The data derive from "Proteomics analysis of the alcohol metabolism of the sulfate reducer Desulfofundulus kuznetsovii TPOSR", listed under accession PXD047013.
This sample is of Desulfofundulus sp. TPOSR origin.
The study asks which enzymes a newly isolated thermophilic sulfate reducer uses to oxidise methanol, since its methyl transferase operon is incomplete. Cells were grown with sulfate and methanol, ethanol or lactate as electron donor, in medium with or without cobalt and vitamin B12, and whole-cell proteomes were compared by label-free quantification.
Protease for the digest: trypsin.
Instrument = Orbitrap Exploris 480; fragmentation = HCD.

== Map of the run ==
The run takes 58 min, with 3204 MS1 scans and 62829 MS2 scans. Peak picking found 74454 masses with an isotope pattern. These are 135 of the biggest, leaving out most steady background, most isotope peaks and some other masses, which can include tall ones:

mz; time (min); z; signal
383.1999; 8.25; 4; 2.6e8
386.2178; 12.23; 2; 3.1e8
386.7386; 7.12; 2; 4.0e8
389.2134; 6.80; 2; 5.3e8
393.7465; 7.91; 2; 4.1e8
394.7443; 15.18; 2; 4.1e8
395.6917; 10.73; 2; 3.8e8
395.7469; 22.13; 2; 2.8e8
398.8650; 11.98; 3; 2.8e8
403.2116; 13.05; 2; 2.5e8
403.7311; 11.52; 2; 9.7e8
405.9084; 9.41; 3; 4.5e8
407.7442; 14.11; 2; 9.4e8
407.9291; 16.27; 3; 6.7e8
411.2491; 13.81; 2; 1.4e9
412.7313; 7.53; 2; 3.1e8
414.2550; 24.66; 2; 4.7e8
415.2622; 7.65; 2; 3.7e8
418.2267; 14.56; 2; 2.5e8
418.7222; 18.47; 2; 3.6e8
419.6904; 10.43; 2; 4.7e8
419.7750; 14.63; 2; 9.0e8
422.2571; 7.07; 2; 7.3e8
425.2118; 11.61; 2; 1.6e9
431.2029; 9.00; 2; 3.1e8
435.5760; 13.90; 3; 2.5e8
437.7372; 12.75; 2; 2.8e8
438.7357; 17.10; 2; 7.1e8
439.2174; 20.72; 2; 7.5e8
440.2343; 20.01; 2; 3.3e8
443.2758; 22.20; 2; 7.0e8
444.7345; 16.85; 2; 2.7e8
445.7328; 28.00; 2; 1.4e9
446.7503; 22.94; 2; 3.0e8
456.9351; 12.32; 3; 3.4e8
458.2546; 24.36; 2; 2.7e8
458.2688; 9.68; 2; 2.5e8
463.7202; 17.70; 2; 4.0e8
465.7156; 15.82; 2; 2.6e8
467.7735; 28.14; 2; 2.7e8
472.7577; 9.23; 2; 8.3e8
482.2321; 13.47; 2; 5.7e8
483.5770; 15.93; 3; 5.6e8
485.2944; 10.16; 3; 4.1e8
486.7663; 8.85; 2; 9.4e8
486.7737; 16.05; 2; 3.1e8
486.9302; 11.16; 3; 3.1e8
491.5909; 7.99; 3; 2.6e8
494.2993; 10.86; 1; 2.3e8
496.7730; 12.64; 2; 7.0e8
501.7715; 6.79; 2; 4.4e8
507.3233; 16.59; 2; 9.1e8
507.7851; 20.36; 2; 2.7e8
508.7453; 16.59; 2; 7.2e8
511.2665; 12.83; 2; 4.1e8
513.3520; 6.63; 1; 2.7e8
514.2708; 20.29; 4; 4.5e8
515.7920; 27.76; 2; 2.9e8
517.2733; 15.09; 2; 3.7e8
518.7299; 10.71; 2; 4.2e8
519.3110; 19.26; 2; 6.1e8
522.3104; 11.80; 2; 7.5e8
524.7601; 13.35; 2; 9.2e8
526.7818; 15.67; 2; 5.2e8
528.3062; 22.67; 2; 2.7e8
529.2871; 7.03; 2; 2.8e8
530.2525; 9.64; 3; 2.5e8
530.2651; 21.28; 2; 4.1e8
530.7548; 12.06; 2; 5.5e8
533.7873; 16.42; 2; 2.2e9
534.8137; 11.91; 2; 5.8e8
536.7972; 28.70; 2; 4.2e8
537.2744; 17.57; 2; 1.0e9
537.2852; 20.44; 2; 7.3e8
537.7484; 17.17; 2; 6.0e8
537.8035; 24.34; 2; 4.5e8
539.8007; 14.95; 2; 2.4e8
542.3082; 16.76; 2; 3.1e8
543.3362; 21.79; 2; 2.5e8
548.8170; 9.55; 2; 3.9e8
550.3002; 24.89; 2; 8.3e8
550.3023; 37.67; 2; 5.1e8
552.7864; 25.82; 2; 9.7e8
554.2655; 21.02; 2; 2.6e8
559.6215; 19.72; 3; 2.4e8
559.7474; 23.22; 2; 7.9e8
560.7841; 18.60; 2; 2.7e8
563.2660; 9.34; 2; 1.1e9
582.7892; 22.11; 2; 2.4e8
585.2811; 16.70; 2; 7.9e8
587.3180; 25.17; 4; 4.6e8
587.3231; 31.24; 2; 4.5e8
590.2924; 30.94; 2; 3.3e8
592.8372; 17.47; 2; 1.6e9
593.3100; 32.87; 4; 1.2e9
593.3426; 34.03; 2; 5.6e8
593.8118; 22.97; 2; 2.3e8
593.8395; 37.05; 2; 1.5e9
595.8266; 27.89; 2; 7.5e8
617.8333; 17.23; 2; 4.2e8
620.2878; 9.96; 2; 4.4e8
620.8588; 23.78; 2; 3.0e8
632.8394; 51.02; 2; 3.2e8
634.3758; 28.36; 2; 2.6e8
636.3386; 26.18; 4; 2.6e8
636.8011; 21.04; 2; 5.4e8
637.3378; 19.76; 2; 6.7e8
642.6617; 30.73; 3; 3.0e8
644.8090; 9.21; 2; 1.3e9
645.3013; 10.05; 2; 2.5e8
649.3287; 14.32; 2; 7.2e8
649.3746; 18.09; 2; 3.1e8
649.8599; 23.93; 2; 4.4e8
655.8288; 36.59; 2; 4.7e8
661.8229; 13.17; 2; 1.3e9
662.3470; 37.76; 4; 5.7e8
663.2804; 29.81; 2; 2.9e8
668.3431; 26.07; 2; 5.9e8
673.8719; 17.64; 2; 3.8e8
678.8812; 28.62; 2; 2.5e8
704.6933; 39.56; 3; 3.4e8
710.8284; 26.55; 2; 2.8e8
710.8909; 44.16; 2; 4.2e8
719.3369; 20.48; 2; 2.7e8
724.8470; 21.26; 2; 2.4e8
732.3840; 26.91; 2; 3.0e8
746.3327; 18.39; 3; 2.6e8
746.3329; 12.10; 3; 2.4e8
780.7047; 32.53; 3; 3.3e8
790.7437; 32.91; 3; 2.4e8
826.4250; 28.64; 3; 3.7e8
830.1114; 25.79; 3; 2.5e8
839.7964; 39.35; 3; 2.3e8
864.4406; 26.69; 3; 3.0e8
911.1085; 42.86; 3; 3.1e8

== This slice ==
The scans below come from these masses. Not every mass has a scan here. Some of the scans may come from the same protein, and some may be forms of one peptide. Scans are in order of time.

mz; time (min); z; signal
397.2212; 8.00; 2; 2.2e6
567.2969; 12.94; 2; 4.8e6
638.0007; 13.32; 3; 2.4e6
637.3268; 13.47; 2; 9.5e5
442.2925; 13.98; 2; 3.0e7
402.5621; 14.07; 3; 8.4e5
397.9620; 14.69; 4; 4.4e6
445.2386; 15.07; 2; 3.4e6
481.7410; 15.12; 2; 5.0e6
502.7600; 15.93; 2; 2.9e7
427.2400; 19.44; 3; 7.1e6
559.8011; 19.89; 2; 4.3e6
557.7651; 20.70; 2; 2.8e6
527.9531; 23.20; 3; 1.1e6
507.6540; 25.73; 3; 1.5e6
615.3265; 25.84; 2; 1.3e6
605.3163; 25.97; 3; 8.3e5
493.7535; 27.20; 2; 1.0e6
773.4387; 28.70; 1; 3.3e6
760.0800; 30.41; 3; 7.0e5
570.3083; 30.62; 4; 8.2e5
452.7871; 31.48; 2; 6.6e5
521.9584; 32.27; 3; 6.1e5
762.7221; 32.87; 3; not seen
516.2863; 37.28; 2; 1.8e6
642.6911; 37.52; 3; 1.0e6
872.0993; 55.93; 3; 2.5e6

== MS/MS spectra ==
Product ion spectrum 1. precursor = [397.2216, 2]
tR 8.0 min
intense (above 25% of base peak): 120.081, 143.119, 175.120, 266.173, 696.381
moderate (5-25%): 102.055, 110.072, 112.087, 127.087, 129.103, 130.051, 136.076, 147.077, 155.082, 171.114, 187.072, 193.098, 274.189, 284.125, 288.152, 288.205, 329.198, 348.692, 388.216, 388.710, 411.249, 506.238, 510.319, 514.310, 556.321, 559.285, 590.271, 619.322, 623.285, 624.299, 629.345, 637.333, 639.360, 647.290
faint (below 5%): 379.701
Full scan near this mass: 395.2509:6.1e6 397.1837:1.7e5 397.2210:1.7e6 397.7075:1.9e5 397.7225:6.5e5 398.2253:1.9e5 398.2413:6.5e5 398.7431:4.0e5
Suggested sequence: PGEVHVR
Probability: 99%
Peak identities: 175.120 y(1) +R | 274.189 y(2) +V | 411.249 y(3) +H | 510.319 y(4) +V | 639.360 y(5) +E | 696.381 y(6) +G | 348.692 y(6)++ | 155.082 b(2) +PG | 284.125 b(3) +E | 619.322 b(6) +VHV | 127.087 a(2) | 388.216 precursor-H2O++ | 388.710 precursor-NH3++ | 187.072 internal GE | 102.055 Imm-E | 110.072 Imm-H | 112.087 Imm-R-NH3

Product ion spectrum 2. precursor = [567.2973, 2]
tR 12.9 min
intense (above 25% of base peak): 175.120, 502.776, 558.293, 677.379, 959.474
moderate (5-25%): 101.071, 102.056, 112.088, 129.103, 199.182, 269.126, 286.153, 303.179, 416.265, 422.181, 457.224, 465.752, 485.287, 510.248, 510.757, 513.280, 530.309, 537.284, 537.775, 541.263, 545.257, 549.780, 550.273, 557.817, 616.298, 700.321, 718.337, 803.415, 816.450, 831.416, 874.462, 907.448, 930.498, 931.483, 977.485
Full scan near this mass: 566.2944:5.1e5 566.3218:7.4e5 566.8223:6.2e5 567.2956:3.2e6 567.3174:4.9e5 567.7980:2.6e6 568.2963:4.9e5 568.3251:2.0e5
Suggested sequence: EGNRFNLQR
Probability: 99%
Peak identities: 175.120 y(1) +R | 303.179 y(2) +Q | 416.265 y(3) +L | 530.309 y(4) +N | 677.379 y(5) +F | 502.776 y(8)++ +GNR | 457.224 b(4) | 718.337 b(6) +FN | 831.416 b(7) +L | 959.474 b(8) +Q | 286.153 y(2)-NH3 | 513.280 y(4)-NH3 | 816.450 y(6)-NH3 | 930.498 y(7)-NH3 | 465.752 y(7)-NH3++ | 700.321 b(6)-H2O | 102.056 a(1) | 931.483 a(8) | 558.293 precursor-H2O++ | 101.071 Imm-Q | 112.088 Imm-R-NH3

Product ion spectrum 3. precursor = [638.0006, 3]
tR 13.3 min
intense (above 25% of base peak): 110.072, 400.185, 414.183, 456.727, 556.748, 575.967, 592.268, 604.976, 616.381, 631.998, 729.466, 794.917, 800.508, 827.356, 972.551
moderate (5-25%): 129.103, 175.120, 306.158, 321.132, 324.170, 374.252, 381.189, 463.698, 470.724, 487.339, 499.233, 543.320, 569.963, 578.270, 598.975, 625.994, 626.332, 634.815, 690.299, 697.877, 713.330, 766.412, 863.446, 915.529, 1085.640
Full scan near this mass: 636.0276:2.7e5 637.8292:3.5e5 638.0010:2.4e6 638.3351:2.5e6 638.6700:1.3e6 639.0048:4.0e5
Suggested sequence: VSHGHGDHLGDAIEIAKR
Probability: 99%
Peak identities: 175.120 y(1) +R | 374.252 y(3) +AK | 487.339 y(4) +I | 616.381 y(5) +E | 729.466 y(6) +I | 800.508 y(7) +A | 915.529 y(8) +D | 972.551 y(9) +G | 1085.640 y(10) +L | 543.320 y(10)++ | 697.877 y(13)++ +GDH | 766.412 y(14)++ +H | 794.917 y(15)++ +G | 863.446 y(16)++ +H | 575.967 y(16)+++ | 604.976 y(17)+++ +S | 324.170 b(3) +VSH | 381.189 b(4) +G | 690.299 b(7) +HGD | 827.356 b(8) +H | 414.183 b(8)++ | 470.724 b(9)++ +L | 499.233 b(10)++ +G | 556.748 b(11)++ +D | 592.268 b(12)++ +A | 713.330 b(14)++ +IE | 306.158 b(3)-H2O | 631.998 precursor-H2O+++ | 110.072 Imm-H

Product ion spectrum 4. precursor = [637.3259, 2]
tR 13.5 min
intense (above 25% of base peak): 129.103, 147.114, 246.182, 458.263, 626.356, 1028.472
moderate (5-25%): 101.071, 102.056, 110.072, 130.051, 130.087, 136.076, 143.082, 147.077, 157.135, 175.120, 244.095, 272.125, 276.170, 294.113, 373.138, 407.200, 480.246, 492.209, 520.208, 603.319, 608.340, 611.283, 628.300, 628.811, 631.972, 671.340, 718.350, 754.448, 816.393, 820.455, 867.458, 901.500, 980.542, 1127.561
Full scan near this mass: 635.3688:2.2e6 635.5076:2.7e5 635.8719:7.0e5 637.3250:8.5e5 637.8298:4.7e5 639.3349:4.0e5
Suggested sequence: AGDEFKPAPDVK
Probability: 99%
Peak identities: 147.114 y(1) +K | 246.182 y(2) +V | 458.263 y(4) +PD | 626.356 y(6) +PA | 754.448 y(7) +K | 244.095 b(3) +AGD | 373.138 b(4) +E | 520.208 b(5) +F | 816.393 b(8) +KPA | 1028.472 b(10) +PD | 129.103 y(1)-H2O | 130.087 y(1)-NH3 | 608.340 y(6)-H2O | 101.071 a(2) | 492.209 a(5) | 628.811 precursor-NH3++ | 276.170 internal FK | 480.246 internal PAPDV | 102.056 Imm-E

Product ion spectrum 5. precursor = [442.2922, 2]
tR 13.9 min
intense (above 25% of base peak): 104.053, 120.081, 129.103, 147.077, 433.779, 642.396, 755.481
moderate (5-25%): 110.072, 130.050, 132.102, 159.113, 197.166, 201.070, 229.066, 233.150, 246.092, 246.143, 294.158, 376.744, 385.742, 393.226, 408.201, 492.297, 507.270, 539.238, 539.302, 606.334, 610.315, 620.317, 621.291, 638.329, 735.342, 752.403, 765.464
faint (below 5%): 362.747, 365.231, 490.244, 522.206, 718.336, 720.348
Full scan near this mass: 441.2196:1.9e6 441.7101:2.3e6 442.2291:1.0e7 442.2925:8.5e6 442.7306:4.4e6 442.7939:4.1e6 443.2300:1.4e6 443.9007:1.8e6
Suggested sequence: no peptide assigned

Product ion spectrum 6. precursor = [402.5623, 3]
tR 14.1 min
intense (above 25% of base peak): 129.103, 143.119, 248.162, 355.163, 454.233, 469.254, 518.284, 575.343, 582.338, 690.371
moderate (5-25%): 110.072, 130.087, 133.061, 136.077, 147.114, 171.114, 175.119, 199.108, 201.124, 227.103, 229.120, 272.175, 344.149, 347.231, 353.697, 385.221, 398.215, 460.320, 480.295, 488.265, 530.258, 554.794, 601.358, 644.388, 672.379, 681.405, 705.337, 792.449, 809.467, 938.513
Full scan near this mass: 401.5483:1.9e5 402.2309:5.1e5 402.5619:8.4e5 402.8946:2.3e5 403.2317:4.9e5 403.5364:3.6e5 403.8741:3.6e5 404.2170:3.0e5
Suggested sequence: VAPEQVLAGGHK
Probability: 99%
Peak identities: 147.114 y(1) +K | 398.215 y(4) +GGH | 469.254 y(5) +A | 582.338 y(6) +L | 681.405 y(7) +V | 809.467 y(8) +Q | 938.513 y(9) +E | 518.284 y(10)++ +P | 171.114 b(2) +VA | 129.103 y(1)-H2O | 130.087 y(1)-NH3 | 792.449 y(8)-NH3 | 143.119 a(2) | 355.163 internal PEQ | 454.233 internal PEQV | 110.072 Imm-H

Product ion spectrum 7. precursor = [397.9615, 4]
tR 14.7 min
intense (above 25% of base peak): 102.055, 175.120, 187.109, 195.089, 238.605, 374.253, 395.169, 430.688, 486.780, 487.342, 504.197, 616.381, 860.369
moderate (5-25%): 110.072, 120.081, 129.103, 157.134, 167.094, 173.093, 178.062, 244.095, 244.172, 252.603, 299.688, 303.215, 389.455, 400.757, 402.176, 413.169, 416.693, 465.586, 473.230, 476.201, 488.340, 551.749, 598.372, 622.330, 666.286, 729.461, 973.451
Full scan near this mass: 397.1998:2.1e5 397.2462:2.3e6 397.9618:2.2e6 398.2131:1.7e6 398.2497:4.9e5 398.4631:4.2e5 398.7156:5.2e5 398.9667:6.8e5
Against scan 3, this peptide measures about 323.16 Da lighter. Recurring here: that scan's y(1), y(3), y(4), y(5) and y(6). Moved by the same mass, divided by the ion's charge: that scan's b(8) to 504.197 (b(5) here), b(8)++ to 252.603 (b(5)++ here), b(11)++ to 395.169 (b(8)++ here), b(12)++ to 430.688 (b(9)++ here), b(14)++ to 551.749 (b(11)++ here).
Suggested sequence: GHGDHLGDAIEIAKR
Probability: 99%
Peak identities: 175.120 y(1) +R | 303.215 y(2) +K | 374.253 y(3) +A | 487.342 y(4) +I | 244.172 y(4)++ | 616.381 y(5) +E | 729.461 y(6) +I | 400.757 y(7)++ +A | 486.780 y(9)++ +GD | 465.586 y(13)+++ | 195.089 b(2) +GH | 504.197 b(5) +GDH | 252.603 b(5)++ | 395.169 b(8)++ +LGD | 860.369 b(9) +A | 430.688 b(9)++ | 973.451 b(10) +I | 551.749 b(11)++ +E | 598.372 y(5)-H2O | 299.688 y(5)-H2O++ | 167.094 a(2) | 476.201 a(5) | 244.095 internal GDA | 102.055 Imm-E | 110.072 Imm-H

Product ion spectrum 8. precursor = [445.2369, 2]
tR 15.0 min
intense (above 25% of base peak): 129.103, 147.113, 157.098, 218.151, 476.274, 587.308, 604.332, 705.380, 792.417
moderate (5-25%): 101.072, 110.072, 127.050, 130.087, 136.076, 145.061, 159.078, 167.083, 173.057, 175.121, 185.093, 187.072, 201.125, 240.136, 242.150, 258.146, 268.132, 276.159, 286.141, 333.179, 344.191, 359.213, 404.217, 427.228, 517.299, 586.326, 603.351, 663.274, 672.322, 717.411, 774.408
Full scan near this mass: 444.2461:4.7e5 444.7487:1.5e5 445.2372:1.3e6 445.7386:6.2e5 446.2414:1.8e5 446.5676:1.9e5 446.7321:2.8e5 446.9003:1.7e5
Suggested sequence: PSTSLADAK
Probability: 99%
Peak identities: 147.113 y(1) +K | 218.151 y(2) +A | 333.179 y(3) +D | 404.217 y(4) +A | 517.299 y(5) +L | 604.332 y(6) +S | 705.380 y(7) +T | 792.417 y(8) +S | 185.093 b(2) +PS | 286.141 b(3) +T | 672.322 b(7) | 129.103 y(1)-H2O | 130.087 y(1)-NH3 | 201.125 y(2)-NH3 | 586.326 y(6)-H2O | 587.308 y(6)-NH3 | 344.191 y(7)-H2O++ | 774.408 y(8)-H2O | 167.083 b(2)-H2O | 268.132 b(3)-H2O | 157.098 a(2) | 258.146 a(3) | 159.078 internal AD-CO | 187.072 internal AD

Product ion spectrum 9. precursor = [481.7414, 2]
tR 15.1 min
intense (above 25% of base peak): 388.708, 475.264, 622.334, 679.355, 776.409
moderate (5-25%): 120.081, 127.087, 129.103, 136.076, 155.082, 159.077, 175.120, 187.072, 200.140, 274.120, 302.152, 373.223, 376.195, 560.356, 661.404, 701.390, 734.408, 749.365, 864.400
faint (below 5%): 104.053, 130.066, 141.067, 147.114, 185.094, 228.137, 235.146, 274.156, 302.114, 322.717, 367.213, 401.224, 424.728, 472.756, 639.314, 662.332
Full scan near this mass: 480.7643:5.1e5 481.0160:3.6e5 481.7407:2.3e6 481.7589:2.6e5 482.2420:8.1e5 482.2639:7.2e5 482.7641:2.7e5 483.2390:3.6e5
Suggested sequence: DAPGFVSNR
Probability: 99%
Peak identities: 175.120 y(1) +R | 376.195 y(3) +SN | 475.264 y(4) +V | 622.334 y(5) +F | 679.355 y(6) +G | 776.409 y(7) +P | 388.708 y(7)++ | 187.072 b(2) +DA | 662.332 y(6)-NH3 | 159.077 a(2) | 127.087 internal PG-CO | 155.082 internal PG | 302.152 internal PGF | 120.081 Imm-F

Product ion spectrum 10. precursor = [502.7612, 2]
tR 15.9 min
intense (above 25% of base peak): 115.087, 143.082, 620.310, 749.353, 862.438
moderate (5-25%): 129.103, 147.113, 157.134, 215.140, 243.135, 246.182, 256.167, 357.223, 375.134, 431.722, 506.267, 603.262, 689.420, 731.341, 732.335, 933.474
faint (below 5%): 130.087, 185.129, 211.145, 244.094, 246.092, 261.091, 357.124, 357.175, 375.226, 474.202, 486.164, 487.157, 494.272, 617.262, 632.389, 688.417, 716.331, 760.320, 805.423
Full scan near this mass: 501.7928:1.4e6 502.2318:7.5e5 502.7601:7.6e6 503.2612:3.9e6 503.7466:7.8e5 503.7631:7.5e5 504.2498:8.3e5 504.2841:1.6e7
Suggested sequence: AAIENMEVK
Probability: 99%
Peak identities: 147.113 y(1) +K | 246.182 y(2) +V | 375.226 y(3) +E | 506.267 y(4) +M | 620.310 y(5) +N | 749.353 y(6) +E | 862.438 y(7) +I | 431.722 y(7)++ | 933.474 y(8) +A | 143.082 b(2) +AA | 256.167 b(3) +I | 129.103 y(1)-H2O | 130.087 y(1)-NH3 | 731.341 y(6)-H2O | 115.087 a(2) | 157.134 internal AI-CO | 185.129 internal AI | 215.140 internal IE-CO | 243.135 internal IE | 244.094 internal EN | 246.092 internal NM | 261.091 internal ME | 357.124 internal ENM-H2O | 375.134 internal ENM | 474.202 internal NMEV

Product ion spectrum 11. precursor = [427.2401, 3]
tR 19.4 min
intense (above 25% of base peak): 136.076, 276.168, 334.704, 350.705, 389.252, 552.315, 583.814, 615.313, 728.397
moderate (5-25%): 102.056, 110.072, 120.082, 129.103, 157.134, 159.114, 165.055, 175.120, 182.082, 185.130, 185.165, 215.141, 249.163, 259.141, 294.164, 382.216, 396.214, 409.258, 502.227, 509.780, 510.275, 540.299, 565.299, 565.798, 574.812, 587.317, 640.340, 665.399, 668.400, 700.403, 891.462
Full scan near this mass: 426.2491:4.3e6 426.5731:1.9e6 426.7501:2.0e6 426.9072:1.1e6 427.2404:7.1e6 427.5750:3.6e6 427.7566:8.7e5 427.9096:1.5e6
Suggested sequence: LSREELYLTR
Probability: 99%
Peak identities: 175.120 y(1) +R | 276.168 y(2) +T | 389.252 y(3) +L | 552.315 y(4) +Y | 665.399 y(5) +L | 540.299 y(8)++ +REE | 583.814 y(9)++ +S | 615.313 b(5) | 728.397 b(6) +L | 891.462 b(7) +Y | 259.141 y(2)-NH3 | 574.812 y(9)-H2O++ | 587.317 a(5) | 700.403 a(6) | 215.141 internal LT | 502.227 internal SREE | 102.056 Imm-E | 136.076 Imm-Y

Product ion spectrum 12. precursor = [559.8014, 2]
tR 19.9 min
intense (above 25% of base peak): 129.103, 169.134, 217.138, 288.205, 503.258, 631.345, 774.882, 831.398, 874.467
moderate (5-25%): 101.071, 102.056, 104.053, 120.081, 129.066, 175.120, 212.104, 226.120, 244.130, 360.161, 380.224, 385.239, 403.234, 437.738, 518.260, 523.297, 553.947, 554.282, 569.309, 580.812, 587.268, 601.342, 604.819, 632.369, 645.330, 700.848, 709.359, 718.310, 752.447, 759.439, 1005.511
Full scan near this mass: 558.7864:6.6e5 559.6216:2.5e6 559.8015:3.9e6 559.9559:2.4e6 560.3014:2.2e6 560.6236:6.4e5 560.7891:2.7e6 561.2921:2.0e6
Suggested sequence: LMDKLDDIR
Probability: 99%
Peak identities: 175.120 y(1) +R | 288.205 y(2) +I | 403.234 y(3) +D | 518.260 y(4) +D | 631.345 y(5) +L | 759.439 y(6) +K | 380.224 y(6)++ | 874.467 y(7) +D | 437.738 y(7)++ | 1005.511 y(8) +M | 503.258 y(8)++ | 360.161 b(3) +LMD | 601.342 b(5) +KL | 831.398 b(7) +DD | 217.138 a(2) | 244.130 internal DK | 104.053 Imm-M

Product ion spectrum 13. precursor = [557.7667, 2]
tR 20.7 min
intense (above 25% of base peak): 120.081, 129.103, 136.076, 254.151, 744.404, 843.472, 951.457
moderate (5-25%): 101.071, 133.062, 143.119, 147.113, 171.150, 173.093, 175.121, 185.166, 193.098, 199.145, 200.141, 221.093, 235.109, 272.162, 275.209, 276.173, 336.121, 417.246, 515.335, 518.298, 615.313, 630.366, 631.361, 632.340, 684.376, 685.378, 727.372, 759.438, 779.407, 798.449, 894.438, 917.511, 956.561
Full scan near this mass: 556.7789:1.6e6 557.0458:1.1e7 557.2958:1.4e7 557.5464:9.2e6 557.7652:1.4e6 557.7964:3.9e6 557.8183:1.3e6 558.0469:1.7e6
Suggested sequence: YGDFNTIER
Probability: 99%
Peak identities: 175.121 y(1) +R | 417.246 y(3) +IE | 518.298 y(4) +T | 632.340 y(5) +N | 779.407 y(6) +F | 894.438 y(7) +D | 951.457 y(8) +G | 221.093 b(2) +YG | 336.121 b(3) +D | 615.313 y(5)-NH3 | 193.098 a(2) | 120.081 Imm-F | 136.076 Imm-Y
Looks chimeric with: GTLVNDQVLR/2 at m/z 557.82, with 272.162 b(3) | 515.335 y(4) | 744.404 y(6) | 843.472 y(7) | 956.561 y(8)

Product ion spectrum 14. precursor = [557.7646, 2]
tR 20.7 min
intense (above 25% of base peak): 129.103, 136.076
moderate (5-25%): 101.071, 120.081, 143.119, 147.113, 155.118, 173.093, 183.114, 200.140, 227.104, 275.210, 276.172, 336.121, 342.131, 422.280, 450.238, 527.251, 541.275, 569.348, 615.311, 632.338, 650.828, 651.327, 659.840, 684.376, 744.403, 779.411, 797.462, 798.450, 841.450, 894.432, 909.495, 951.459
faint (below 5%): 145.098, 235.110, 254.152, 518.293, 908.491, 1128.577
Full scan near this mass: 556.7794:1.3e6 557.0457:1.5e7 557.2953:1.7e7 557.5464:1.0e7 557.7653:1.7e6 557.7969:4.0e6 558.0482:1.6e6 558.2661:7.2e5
The same precursor as scan 13 and at about the same time. The peaks in common include scan 13's b(3), y(4), y(5), y(6), y(7) and y(8).
Suggested sequence: YGDFNTIER
Probability: 99%
Peak identities: 518.293 y(4) | 632.338 y(5) +N | 779.411 y(6) +F | 894.432 y(7) +D | 951.459 y(8) +G | 336.121 b(3) +YGD | 615.311 y(5)-NH3 | 120.081 Imm-F | 136.076 Imm-Y

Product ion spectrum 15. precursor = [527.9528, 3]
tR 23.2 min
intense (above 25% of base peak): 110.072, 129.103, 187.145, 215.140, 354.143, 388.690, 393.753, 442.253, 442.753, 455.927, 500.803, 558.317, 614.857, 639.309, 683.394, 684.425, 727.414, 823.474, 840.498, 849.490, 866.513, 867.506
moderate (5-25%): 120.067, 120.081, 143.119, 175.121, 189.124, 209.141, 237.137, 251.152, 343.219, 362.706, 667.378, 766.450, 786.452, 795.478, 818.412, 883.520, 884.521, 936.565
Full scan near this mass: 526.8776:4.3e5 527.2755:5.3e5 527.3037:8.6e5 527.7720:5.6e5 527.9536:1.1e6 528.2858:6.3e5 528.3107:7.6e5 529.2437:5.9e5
Suggested sequence: SEHIDVDVSGVLRR
Probability: 90%
Peak identities: 175.121 y(1) +R | 393.753 y(7)++ | 500.803 y(9)++ +VD | 558.317 y(10)++ +D | 614.857 y(11)++ +I | 683.394 y(12)++ +H | 455.927 y(12)+++ | 354.143 b(3) +SEH | 883.520 y(8)-H2O | 442.753 y(8)-NH3++ | 110.072 Imm-H

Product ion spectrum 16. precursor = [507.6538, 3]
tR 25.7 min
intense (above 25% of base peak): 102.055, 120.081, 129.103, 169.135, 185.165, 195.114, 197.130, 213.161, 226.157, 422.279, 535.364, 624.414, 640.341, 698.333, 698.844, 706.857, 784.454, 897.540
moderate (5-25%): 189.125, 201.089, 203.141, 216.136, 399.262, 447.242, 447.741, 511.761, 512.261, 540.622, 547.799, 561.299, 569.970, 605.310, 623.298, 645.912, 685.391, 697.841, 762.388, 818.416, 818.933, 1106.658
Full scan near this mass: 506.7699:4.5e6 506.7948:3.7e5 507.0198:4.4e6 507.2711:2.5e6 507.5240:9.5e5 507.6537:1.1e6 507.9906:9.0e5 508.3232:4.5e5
Suggested sequence: VLSKIENLPKPVIA
Probability: 80%
Peak identities: 203.141 y(2) +IA | 399.262 y(4) +PV | 624.414 y(6) +PK | 213.161 b(2) +VL | 784.454 b(7) | 897.540 b(8) +L | 185.165 a(2) | 422.279 internal PKPV | 535.364 internal PKPVI | 102.055 Imm-E

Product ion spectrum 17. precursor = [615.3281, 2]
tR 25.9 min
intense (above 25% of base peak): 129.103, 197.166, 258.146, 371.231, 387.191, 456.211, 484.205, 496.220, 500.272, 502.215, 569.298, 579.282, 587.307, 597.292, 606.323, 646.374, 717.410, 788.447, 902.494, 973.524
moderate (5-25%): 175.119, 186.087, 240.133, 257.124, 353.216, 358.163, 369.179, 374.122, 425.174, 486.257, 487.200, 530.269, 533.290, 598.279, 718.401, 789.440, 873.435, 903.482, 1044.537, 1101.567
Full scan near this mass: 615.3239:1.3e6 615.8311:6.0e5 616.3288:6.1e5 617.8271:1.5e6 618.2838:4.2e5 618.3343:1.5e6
Suggested sequence: QGAANAALNMIR
Probability: 99%
Peak identities: 175.119 y(1) +R | 533.290 y(4) +NMI | 646.374 y(5) +L | 717.410 y(6) +A | 788.447 y(7) +A | 902.494 y(8) +N | 973.524 y(9) +A | 1101.567 y(11) +GA | 186.087 b(2) +QG | 257.124 b(3) +A | 425.174 b(5)-NH3 | 496.220 b(6)-NH3 | 606.323 precursor-H2O++

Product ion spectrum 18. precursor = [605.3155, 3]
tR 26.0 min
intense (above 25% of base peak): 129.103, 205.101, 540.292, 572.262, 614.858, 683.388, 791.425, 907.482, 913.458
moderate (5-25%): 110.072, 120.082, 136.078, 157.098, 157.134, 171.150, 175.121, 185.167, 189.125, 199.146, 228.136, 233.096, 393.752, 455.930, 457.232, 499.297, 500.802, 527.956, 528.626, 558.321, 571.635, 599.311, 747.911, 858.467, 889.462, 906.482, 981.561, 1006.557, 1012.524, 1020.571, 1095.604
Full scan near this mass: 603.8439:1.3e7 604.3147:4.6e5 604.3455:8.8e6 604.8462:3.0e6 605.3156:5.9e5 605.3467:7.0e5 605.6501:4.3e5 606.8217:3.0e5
Relative to scan 15, this peptide measures about 232.09 Da heavier. Shared peaks include that scan's y(1), y(7)++, y(9)++, y(10)++, y(11)++ and y(12)++.
Suggested sequence: TMSEHIDVDVSGVLRR
Probability: 99%
Peak identities: 175.121 y(1) +R | 393.752 y(7)++ | 500.802 y(9)++ +VD | 558.321 y(10)++ +D | 614.858 y(11)++ +I | 683.388 y(12)++ +H | 747.911 y(13)++ +E | 791.425 y(14)++ +S | 527.956 y(14)+++ | 571.635 y(15)+++ +M | 233.096 b(2) +TM | 205.101 a(2) | 599.311 precursor-H2O+++ | 110.072 Imm-H

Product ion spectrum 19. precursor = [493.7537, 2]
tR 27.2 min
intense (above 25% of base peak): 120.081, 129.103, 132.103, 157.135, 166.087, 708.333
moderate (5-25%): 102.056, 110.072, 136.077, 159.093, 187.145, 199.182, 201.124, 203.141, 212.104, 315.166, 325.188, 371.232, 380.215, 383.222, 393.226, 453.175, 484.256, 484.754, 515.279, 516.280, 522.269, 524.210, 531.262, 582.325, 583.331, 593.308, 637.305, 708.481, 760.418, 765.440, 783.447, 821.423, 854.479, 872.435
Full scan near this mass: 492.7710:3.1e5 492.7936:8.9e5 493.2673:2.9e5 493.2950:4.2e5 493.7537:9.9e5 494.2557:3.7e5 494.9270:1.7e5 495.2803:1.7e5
Suggested sequence: ALAHEADLF
Probability: 98%
Peak identities: 166.087 y(1) +F | 393.226 b(4) | 522.269 b(5) +E | 593.308 b(6) +A | 708.333 b(7) +D | 821.423 b(8) +L | 157.135 a(2) | 453.175 internal HEAD | 102.056 Imm-E | 110.072 Imm-H | 120.081 Imm-F

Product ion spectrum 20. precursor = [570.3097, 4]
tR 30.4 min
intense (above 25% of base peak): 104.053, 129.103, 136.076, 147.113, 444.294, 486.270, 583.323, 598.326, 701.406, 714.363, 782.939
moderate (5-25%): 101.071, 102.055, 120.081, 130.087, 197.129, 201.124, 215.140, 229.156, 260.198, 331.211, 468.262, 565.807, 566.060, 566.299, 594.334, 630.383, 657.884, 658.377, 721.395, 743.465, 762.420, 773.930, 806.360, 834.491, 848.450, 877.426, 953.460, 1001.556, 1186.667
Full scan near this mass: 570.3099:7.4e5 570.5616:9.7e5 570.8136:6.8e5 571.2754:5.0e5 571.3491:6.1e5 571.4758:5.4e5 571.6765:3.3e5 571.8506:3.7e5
Suggested sequence: LRTDPMYSKGKEELEQLLK
Probability: 99%
Peak identities: 147.113 y(1) +K | 260.198 y(2) +L | 630.383 y(5) +EQL | 743.465 y(6) +L | 1001.556 y(8) +EE | 1186.667 y(10) +GK | 657.884 y(11)++ +K | 701.406 y(12)++ +S | 782.939 y(13)++ +Y | 848.450 y(14)++ +M | 598.326 y(15)+++ +P | 486.270 b(4) | 583.323 b(5) +P | 714.363 b(6) +M | 877.426 b(7) +Y | 953.460 b(16)++ | 129.103 y(1)-H2O | 130.087 y(1)-NH3 | 773.930 y(13)-H2O++ | 468.262 b(4)-H2O | 566.299 b(5)-NH3 | 565.807 precursor-H2O++++ | 566.060 precursor-NH3++++ | 101.071 Imm-Q | 102.055 Imm-E | 104.053 Imm-M | 136.076 Imm-Y

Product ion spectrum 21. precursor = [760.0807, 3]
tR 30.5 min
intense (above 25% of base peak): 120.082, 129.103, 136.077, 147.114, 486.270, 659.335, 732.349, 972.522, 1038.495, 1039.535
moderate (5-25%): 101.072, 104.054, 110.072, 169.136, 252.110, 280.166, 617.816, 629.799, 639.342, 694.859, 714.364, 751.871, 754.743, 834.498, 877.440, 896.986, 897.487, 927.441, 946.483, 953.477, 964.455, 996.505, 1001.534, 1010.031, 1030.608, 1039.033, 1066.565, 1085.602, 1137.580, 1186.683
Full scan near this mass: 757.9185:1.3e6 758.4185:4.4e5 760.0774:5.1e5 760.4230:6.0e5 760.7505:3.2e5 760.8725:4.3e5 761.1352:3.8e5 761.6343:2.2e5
The same neutral mass as scan 20, at another charge and at about the same time. Shared peaks include that scan's b(4), b(6), b(7), b(16)++, y(1) and y(10).
Suggested sequence: LRTDPMYSKGKEELEQLLK
Probability: 99%
Peak identities: 147.114 y(1) +K | 1186.683 y(10) | 896.986 y(15)++ | 486.270 b(4) | 714.364 b(6) +PM | 877.440 b(7) +Y | 964.455 b(8) +S | 639.342 b(11)++ +KGK | 953.477 b(16)++ | 1010.031 b(17)++ +L | 1066.565 b(18)++ +L | 129.103 y(1)-H2O | 996.505 y(17)-NH3++ | 694.859 b(12)-H2O++ | 101.072 Imm-Q | 104.054 Imm-M | 136.077 Imm-Y | 897.487 y(15)++ isotope

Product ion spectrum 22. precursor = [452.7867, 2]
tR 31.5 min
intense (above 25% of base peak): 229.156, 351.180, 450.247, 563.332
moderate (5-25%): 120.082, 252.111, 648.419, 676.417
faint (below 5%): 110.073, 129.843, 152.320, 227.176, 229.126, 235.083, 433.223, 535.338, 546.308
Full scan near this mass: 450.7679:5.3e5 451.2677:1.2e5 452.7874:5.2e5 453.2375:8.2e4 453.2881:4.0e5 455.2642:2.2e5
Suggested sequence: NHVVILPL
Probability: 99%
Peak identities: 229.156 y(2) +PL | 252.111 b(2) +NH | 351.180 b(3) +V | 450.247 b(4) +V | 563.332 b(5) +I | 676.417 b(6) +L | 235.083 b(2)-NH3 | 433.223 b(4)-NH3 | 546.308 b(5)-NH3 | 535.338 a(5) | 648.419 a(6) | 227.176 internal IL | 110.073 Imm-H

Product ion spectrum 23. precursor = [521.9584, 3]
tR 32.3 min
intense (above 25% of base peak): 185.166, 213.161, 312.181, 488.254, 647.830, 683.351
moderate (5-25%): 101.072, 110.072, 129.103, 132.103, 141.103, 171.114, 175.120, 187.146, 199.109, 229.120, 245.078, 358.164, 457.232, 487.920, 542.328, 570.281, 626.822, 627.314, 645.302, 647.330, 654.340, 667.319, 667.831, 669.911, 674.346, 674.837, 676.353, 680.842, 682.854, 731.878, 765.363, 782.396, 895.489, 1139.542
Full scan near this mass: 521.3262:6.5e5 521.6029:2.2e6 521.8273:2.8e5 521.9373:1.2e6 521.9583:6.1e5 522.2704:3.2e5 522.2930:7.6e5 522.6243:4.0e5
Suggested sequence: VIVLDEIQNLDHR
Probability: 99%
Peak identities: 175.120 y(1) +R | 312.181 y(2) +H | 654.340 y(5) +NLD | 782.396 y(6) +Q | 895.489 y(7) +I | 1139.542 y(9) +DE | 570.281 y(9)++ | 626.822 y(10)++ +L | 676.353 y(11)++ +V | 213.161 b(2) +VI | 765.363 y(6)-NH3 | 185.166 a(2) | 358.164 internal LDE | 457.232 internal VLDE | 101.072 Imm-Q | 110.072 Imm-H

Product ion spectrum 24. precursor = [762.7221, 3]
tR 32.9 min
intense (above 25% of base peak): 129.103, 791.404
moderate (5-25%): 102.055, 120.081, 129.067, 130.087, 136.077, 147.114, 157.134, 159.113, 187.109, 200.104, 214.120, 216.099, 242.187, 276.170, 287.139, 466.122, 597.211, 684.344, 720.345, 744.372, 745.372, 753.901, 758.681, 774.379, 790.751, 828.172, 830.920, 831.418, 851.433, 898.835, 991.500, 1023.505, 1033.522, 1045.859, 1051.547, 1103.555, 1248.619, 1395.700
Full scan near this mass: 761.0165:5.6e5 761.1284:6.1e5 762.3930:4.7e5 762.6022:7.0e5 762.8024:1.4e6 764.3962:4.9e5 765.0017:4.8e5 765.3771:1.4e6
Suggested sequence: no peptide assigned

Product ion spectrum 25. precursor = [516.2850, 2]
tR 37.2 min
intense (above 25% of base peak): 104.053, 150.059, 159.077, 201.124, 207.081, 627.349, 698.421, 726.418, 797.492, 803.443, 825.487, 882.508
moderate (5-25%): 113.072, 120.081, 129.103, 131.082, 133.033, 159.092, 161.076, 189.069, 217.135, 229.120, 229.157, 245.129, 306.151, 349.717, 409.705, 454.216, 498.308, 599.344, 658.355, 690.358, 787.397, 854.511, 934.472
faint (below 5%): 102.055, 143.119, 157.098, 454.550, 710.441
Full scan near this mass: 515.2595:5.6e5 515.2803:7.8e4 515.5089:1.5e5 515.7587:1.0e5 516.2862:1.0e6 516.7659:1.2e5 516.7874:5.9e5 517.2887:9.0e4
Suggested sequence: DLIREVVGM
Probability: 99%
Peak identities: 150.059 y(1) +M | 207.081 y(2) +G | 306.151 y(3) +V | 690.358 y(6) +REV | 803.443 y(7) +I | 229.120 b(2) +DL | 498.308 b(4) +IR | 627.349 b(5) +E | 726.418 b(6) +V | 825.487 b(7) +V | 882.508 b(8) +G | 189.069 y(2)-H2O | 201.124 a(2) | 698.421 a(6) | 797.492 a(7) | 854.511 a(8) | 129.103 internal VG-CO | 157.098 internal VG | 102.055 Imm-E | 104.053 Imm-M

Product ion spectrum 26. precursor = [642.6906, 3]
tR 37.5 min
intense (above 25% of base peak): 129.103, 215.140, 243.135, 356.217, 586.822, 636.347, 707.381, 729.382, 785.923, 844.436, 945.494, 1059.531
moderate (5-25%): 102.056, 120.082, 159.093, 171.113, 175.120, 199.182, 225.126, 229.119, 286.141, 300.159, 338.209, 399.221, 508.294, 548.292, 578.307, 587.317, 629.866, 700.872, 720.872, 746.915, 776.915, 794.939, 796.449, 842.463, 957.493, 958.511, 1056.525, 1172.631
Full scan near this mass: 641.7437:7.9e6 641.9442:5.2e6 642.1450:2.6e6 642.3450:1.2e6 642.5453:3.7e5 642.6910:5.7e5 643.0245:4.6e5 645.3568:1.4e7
Suggested sequence: ELLLGEVLNTHAQYLGR
Probability: 99%
Peak identities: 175.120 y(1) +R | 508.294 y(4) +YLG | 636.347 y(5) +Q | 707.381 y(6) +A | 844.436 y(7) +H | 945.494 y(8) +T | 1059.531 y(9) +N | 1172.631 y(10) +L | 586.822 y(10)++ | 700.872 y(12)++ +EV | 729.382 y(13)++ +G | 785.923 y(14)++ +L | 842.463 y(15)++ +L | 243.135 b(2) +EL | 356.217 b(3) +L | 578.307 y(10)-NH3++ | 720.872 y(13)-NH3++ | 776.915 y(14)-H2O++ | 225.126 b(2)-H2O | 338.209 b(3)-H2O | 102.056 a(1) | 215.140 a(2) | 171.113 internal LG | 229.119 internal EV | 286.141 internal GEV | 300.159 internal LGE

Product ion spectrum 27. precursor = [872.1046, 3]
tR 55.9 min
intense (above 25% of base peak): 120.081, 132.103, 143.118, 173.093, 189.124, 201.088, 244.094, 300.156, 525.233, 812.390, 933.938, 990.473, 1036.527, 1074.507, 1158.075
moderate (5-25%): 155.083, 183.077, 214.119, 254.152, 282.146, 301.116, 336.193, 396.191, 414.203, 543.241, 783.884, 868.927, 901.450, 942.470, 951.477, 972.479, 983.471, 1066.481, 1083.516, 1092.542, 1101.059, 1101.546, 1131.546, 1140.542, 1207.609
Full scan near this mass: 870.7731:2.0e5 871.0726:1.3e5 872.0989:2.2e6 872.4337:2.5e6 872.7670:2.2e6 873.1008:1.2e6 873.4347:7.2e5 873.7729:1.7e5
Suggested sequence: EAVNEGLEMDLEKALAHEADLFGL
Probability: 99%
Peak identities: 132.103 y(1) +L | 189.124 y(2) +G | 336.193 y(3) +F | 901.450 y(8) | 972.479 y(9) +A | 951.477 y(17)++ | 1036.527 y(19)++ +GL | 1101.059 y(20)++ +E | 1158.075 y(21)++ +N | 1207.609 y(22)++ +V | 201.088 b(2) +EA | 300.156 b(3) +V | 414.203 b(4) +N | 543.241 b(5) +E | 990.473 b(18)++ | 1083.516 b(20)++ +AD | 942.470 y(17)-H2O++ | 1092.542 y(20)-NH3++ | 183.077 b(2)-H2O | 282.146 b(3)-H2O | 396.191 b(4)-H2O | 525.233 b(5)-H2O | 1074.507 b(20)-H2O++ | 1131.546 b(21)-NH3++ | 173.093 a(2) | 214.119 internal VN | 244.094 internal NE | 301.116 internal NEG | 120.081 Imm-F

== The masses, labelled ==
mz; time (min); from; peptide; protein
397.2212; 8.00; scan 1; PGEVHVR; cinA
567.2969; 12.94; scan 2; EGNRFNLQR; DNA helicase HerA, contains HAS-barrel and ATPase domains (A0A1M6LMF1)
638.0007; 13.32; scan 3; VSHGHGDHLGDAIEIAKR; UPF0173 metal-dependent hydrolase SAMN02745219_00930 (A0A1M6DIU6)
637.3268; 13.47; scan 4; AGDEFKPAPDVK; Copper amine oxidase N-terminal domain-containing protein (A0A1M6JYG9)
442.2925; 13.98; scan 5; unassigned; -
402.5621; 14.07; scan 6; VAPEQVLAGGHK; Copper amine oxidase N-terminal domain-containing protein (A0A1M6JYG9)
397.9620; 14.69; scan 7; GHGDHLGDAIEIAKR; UPF0173 metal-dependent hydrolase SAMN02745219_00930 (A0A1M6DIU6)
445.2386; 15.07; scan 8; PSTSLADAK; 3-hydroxybutyryl-CoA dehydrogenase (A0A1M6KEN2)
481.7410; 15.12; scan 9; DAPGFVSNR; 3-hydroxybutyryl-CoA dehydrogenase (A0A1M6KEN2)
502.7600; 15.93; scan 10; AAIENMEVK; 3-hydroxybutyryl-CoA dehydrogenase (A0A1M6KEN2)
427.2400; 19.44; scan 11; LSREELYLTR; Copper amine oxidase N-terminal domain-containing protein (A0A1M6JYG9)
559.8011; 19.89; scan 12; LMDKLDDIR; DNA helicase HerA, contains HAS-barrel and ATPase domains (A0A1M6LMF1)
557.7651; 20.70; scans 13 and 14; YGDFNTIER; (2R)-sulfolactate sulfo-lyase subunit beta (A0A1M6CVZ7)
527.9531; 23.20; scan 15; SEHIDVDVSGVLRR; (2R)-sulfolactate sulfo-lyase subunit beta (A0A1M6CVZ7)
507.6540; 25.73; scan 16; VLSKIENLPKPVIA (uncertain); short-chain-enoyl-CoA hydratase (A0A1M6KEN0), if the peptide is right
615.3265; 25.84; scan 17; QGAANAALNMIR; cinA
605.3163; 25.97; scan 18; TMSEHIDVDVSGVLRR; (2R)-sulfolactate sulfo-lyase subunit beta (A0A1M6CVZ7)
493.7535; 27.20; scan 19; ALAHEADLF; short-chain-enoyl-CoA hydratase (A0A1M6KEN0)
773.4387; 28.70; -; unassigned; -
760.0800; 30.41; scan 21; LRTDPMYSKGKEELEQLLK; dxs
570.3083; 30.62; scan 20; LRTDPMYSKGKEELEQLLK; dxs
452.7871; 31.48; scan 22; NHVVILPL; (2R)-sulfolactate sulfo-lyase subunit beta (A0A1M6CVZ7)
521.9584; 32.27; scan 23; VIVLDEIQNLDHR; DNA helicase HerA, contains HAS-barrel and ATPase domains (A0A1M6LMF1)
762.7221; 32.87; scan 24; unassigned; -
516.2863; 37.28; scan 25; DLIREVVGM; DUF458 domain-containing protein (A0A1M6LTY2)
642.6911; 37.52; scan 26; ELLLGEVLNTHAQYLGR; cinA
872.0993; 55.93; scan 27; EAVNEGLEMDLEKALAHEADLFGL; short-chain-enoyl-CoA hydratase (A0A1M6KEN0)

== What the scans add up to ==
- Scans 1, 17 and 26: 3 peptides of Putative competence-damage inducible protein (cinA, A0A1M6B8G2, Desulfofundulus thermosubterraneus). These scans cover residues 87-103, 290-296 and 471-482 of its 489 residues.
- Scans 2, 12 and 23: 3 peptides of DNA helicase HerA, contains HAS-barrel and ATPase domains (SAMN02745219_03189, A0A1M6LMF1, Desulfofundulus thermosubterraneus). These scans cover residues 163-180 and 264-276 of its 390 residues.
- Scans 3 and 7: 2 peptides of UPF0173 metal-dependent hydrolase SAMN02745219_00930 (SAMN02745219_00930, A0A1M6DIU6, Desulfofundulus thermosubterraneus). These scans cover residues 45-62 of its 227 residues.
- Scans 4, 6 and 11: 3 peptides of Copper amine oxidase N-terminal domain-containing protein (SAMN02745219_02739, A0A1M6JYG9, Desulfofundulus thermosubterraneus). These scans cover residues 101-112, 196-205 and 235-246 of its 354 residues.
- Scans 8, 9 and 10: 3 peptides of 3-hydroxybutyryl-CoA dehydrogenase (SAMN02745219_02856, A0A1M6KEN2, Desulfofundulus thermosubterraneus). These scans cover residues 73-81, 89-97 and 183-191 of its 284 residues.
- Scans 13, 14, 15, 18 and 22: 4 peptides of (2R)-sulfolactate sulfo-lyase subunit beta (SAMN02745219_00775, A0A1M6CVZ7, Desulfofundulus thermosubterraneus). These scans cover residues 19-26, 112-120 and 329-344 of its 387 residues.
- Scans 19 and 27: 2 peptides of short-chain-enoyl-CoA hydratase (SAMN02745219_02857, A0A1M6KEN0, Desulfofundulus thermosubterraneus). These scans cover residues 212-235 of its 260 residues. Scan 16 may belong here too.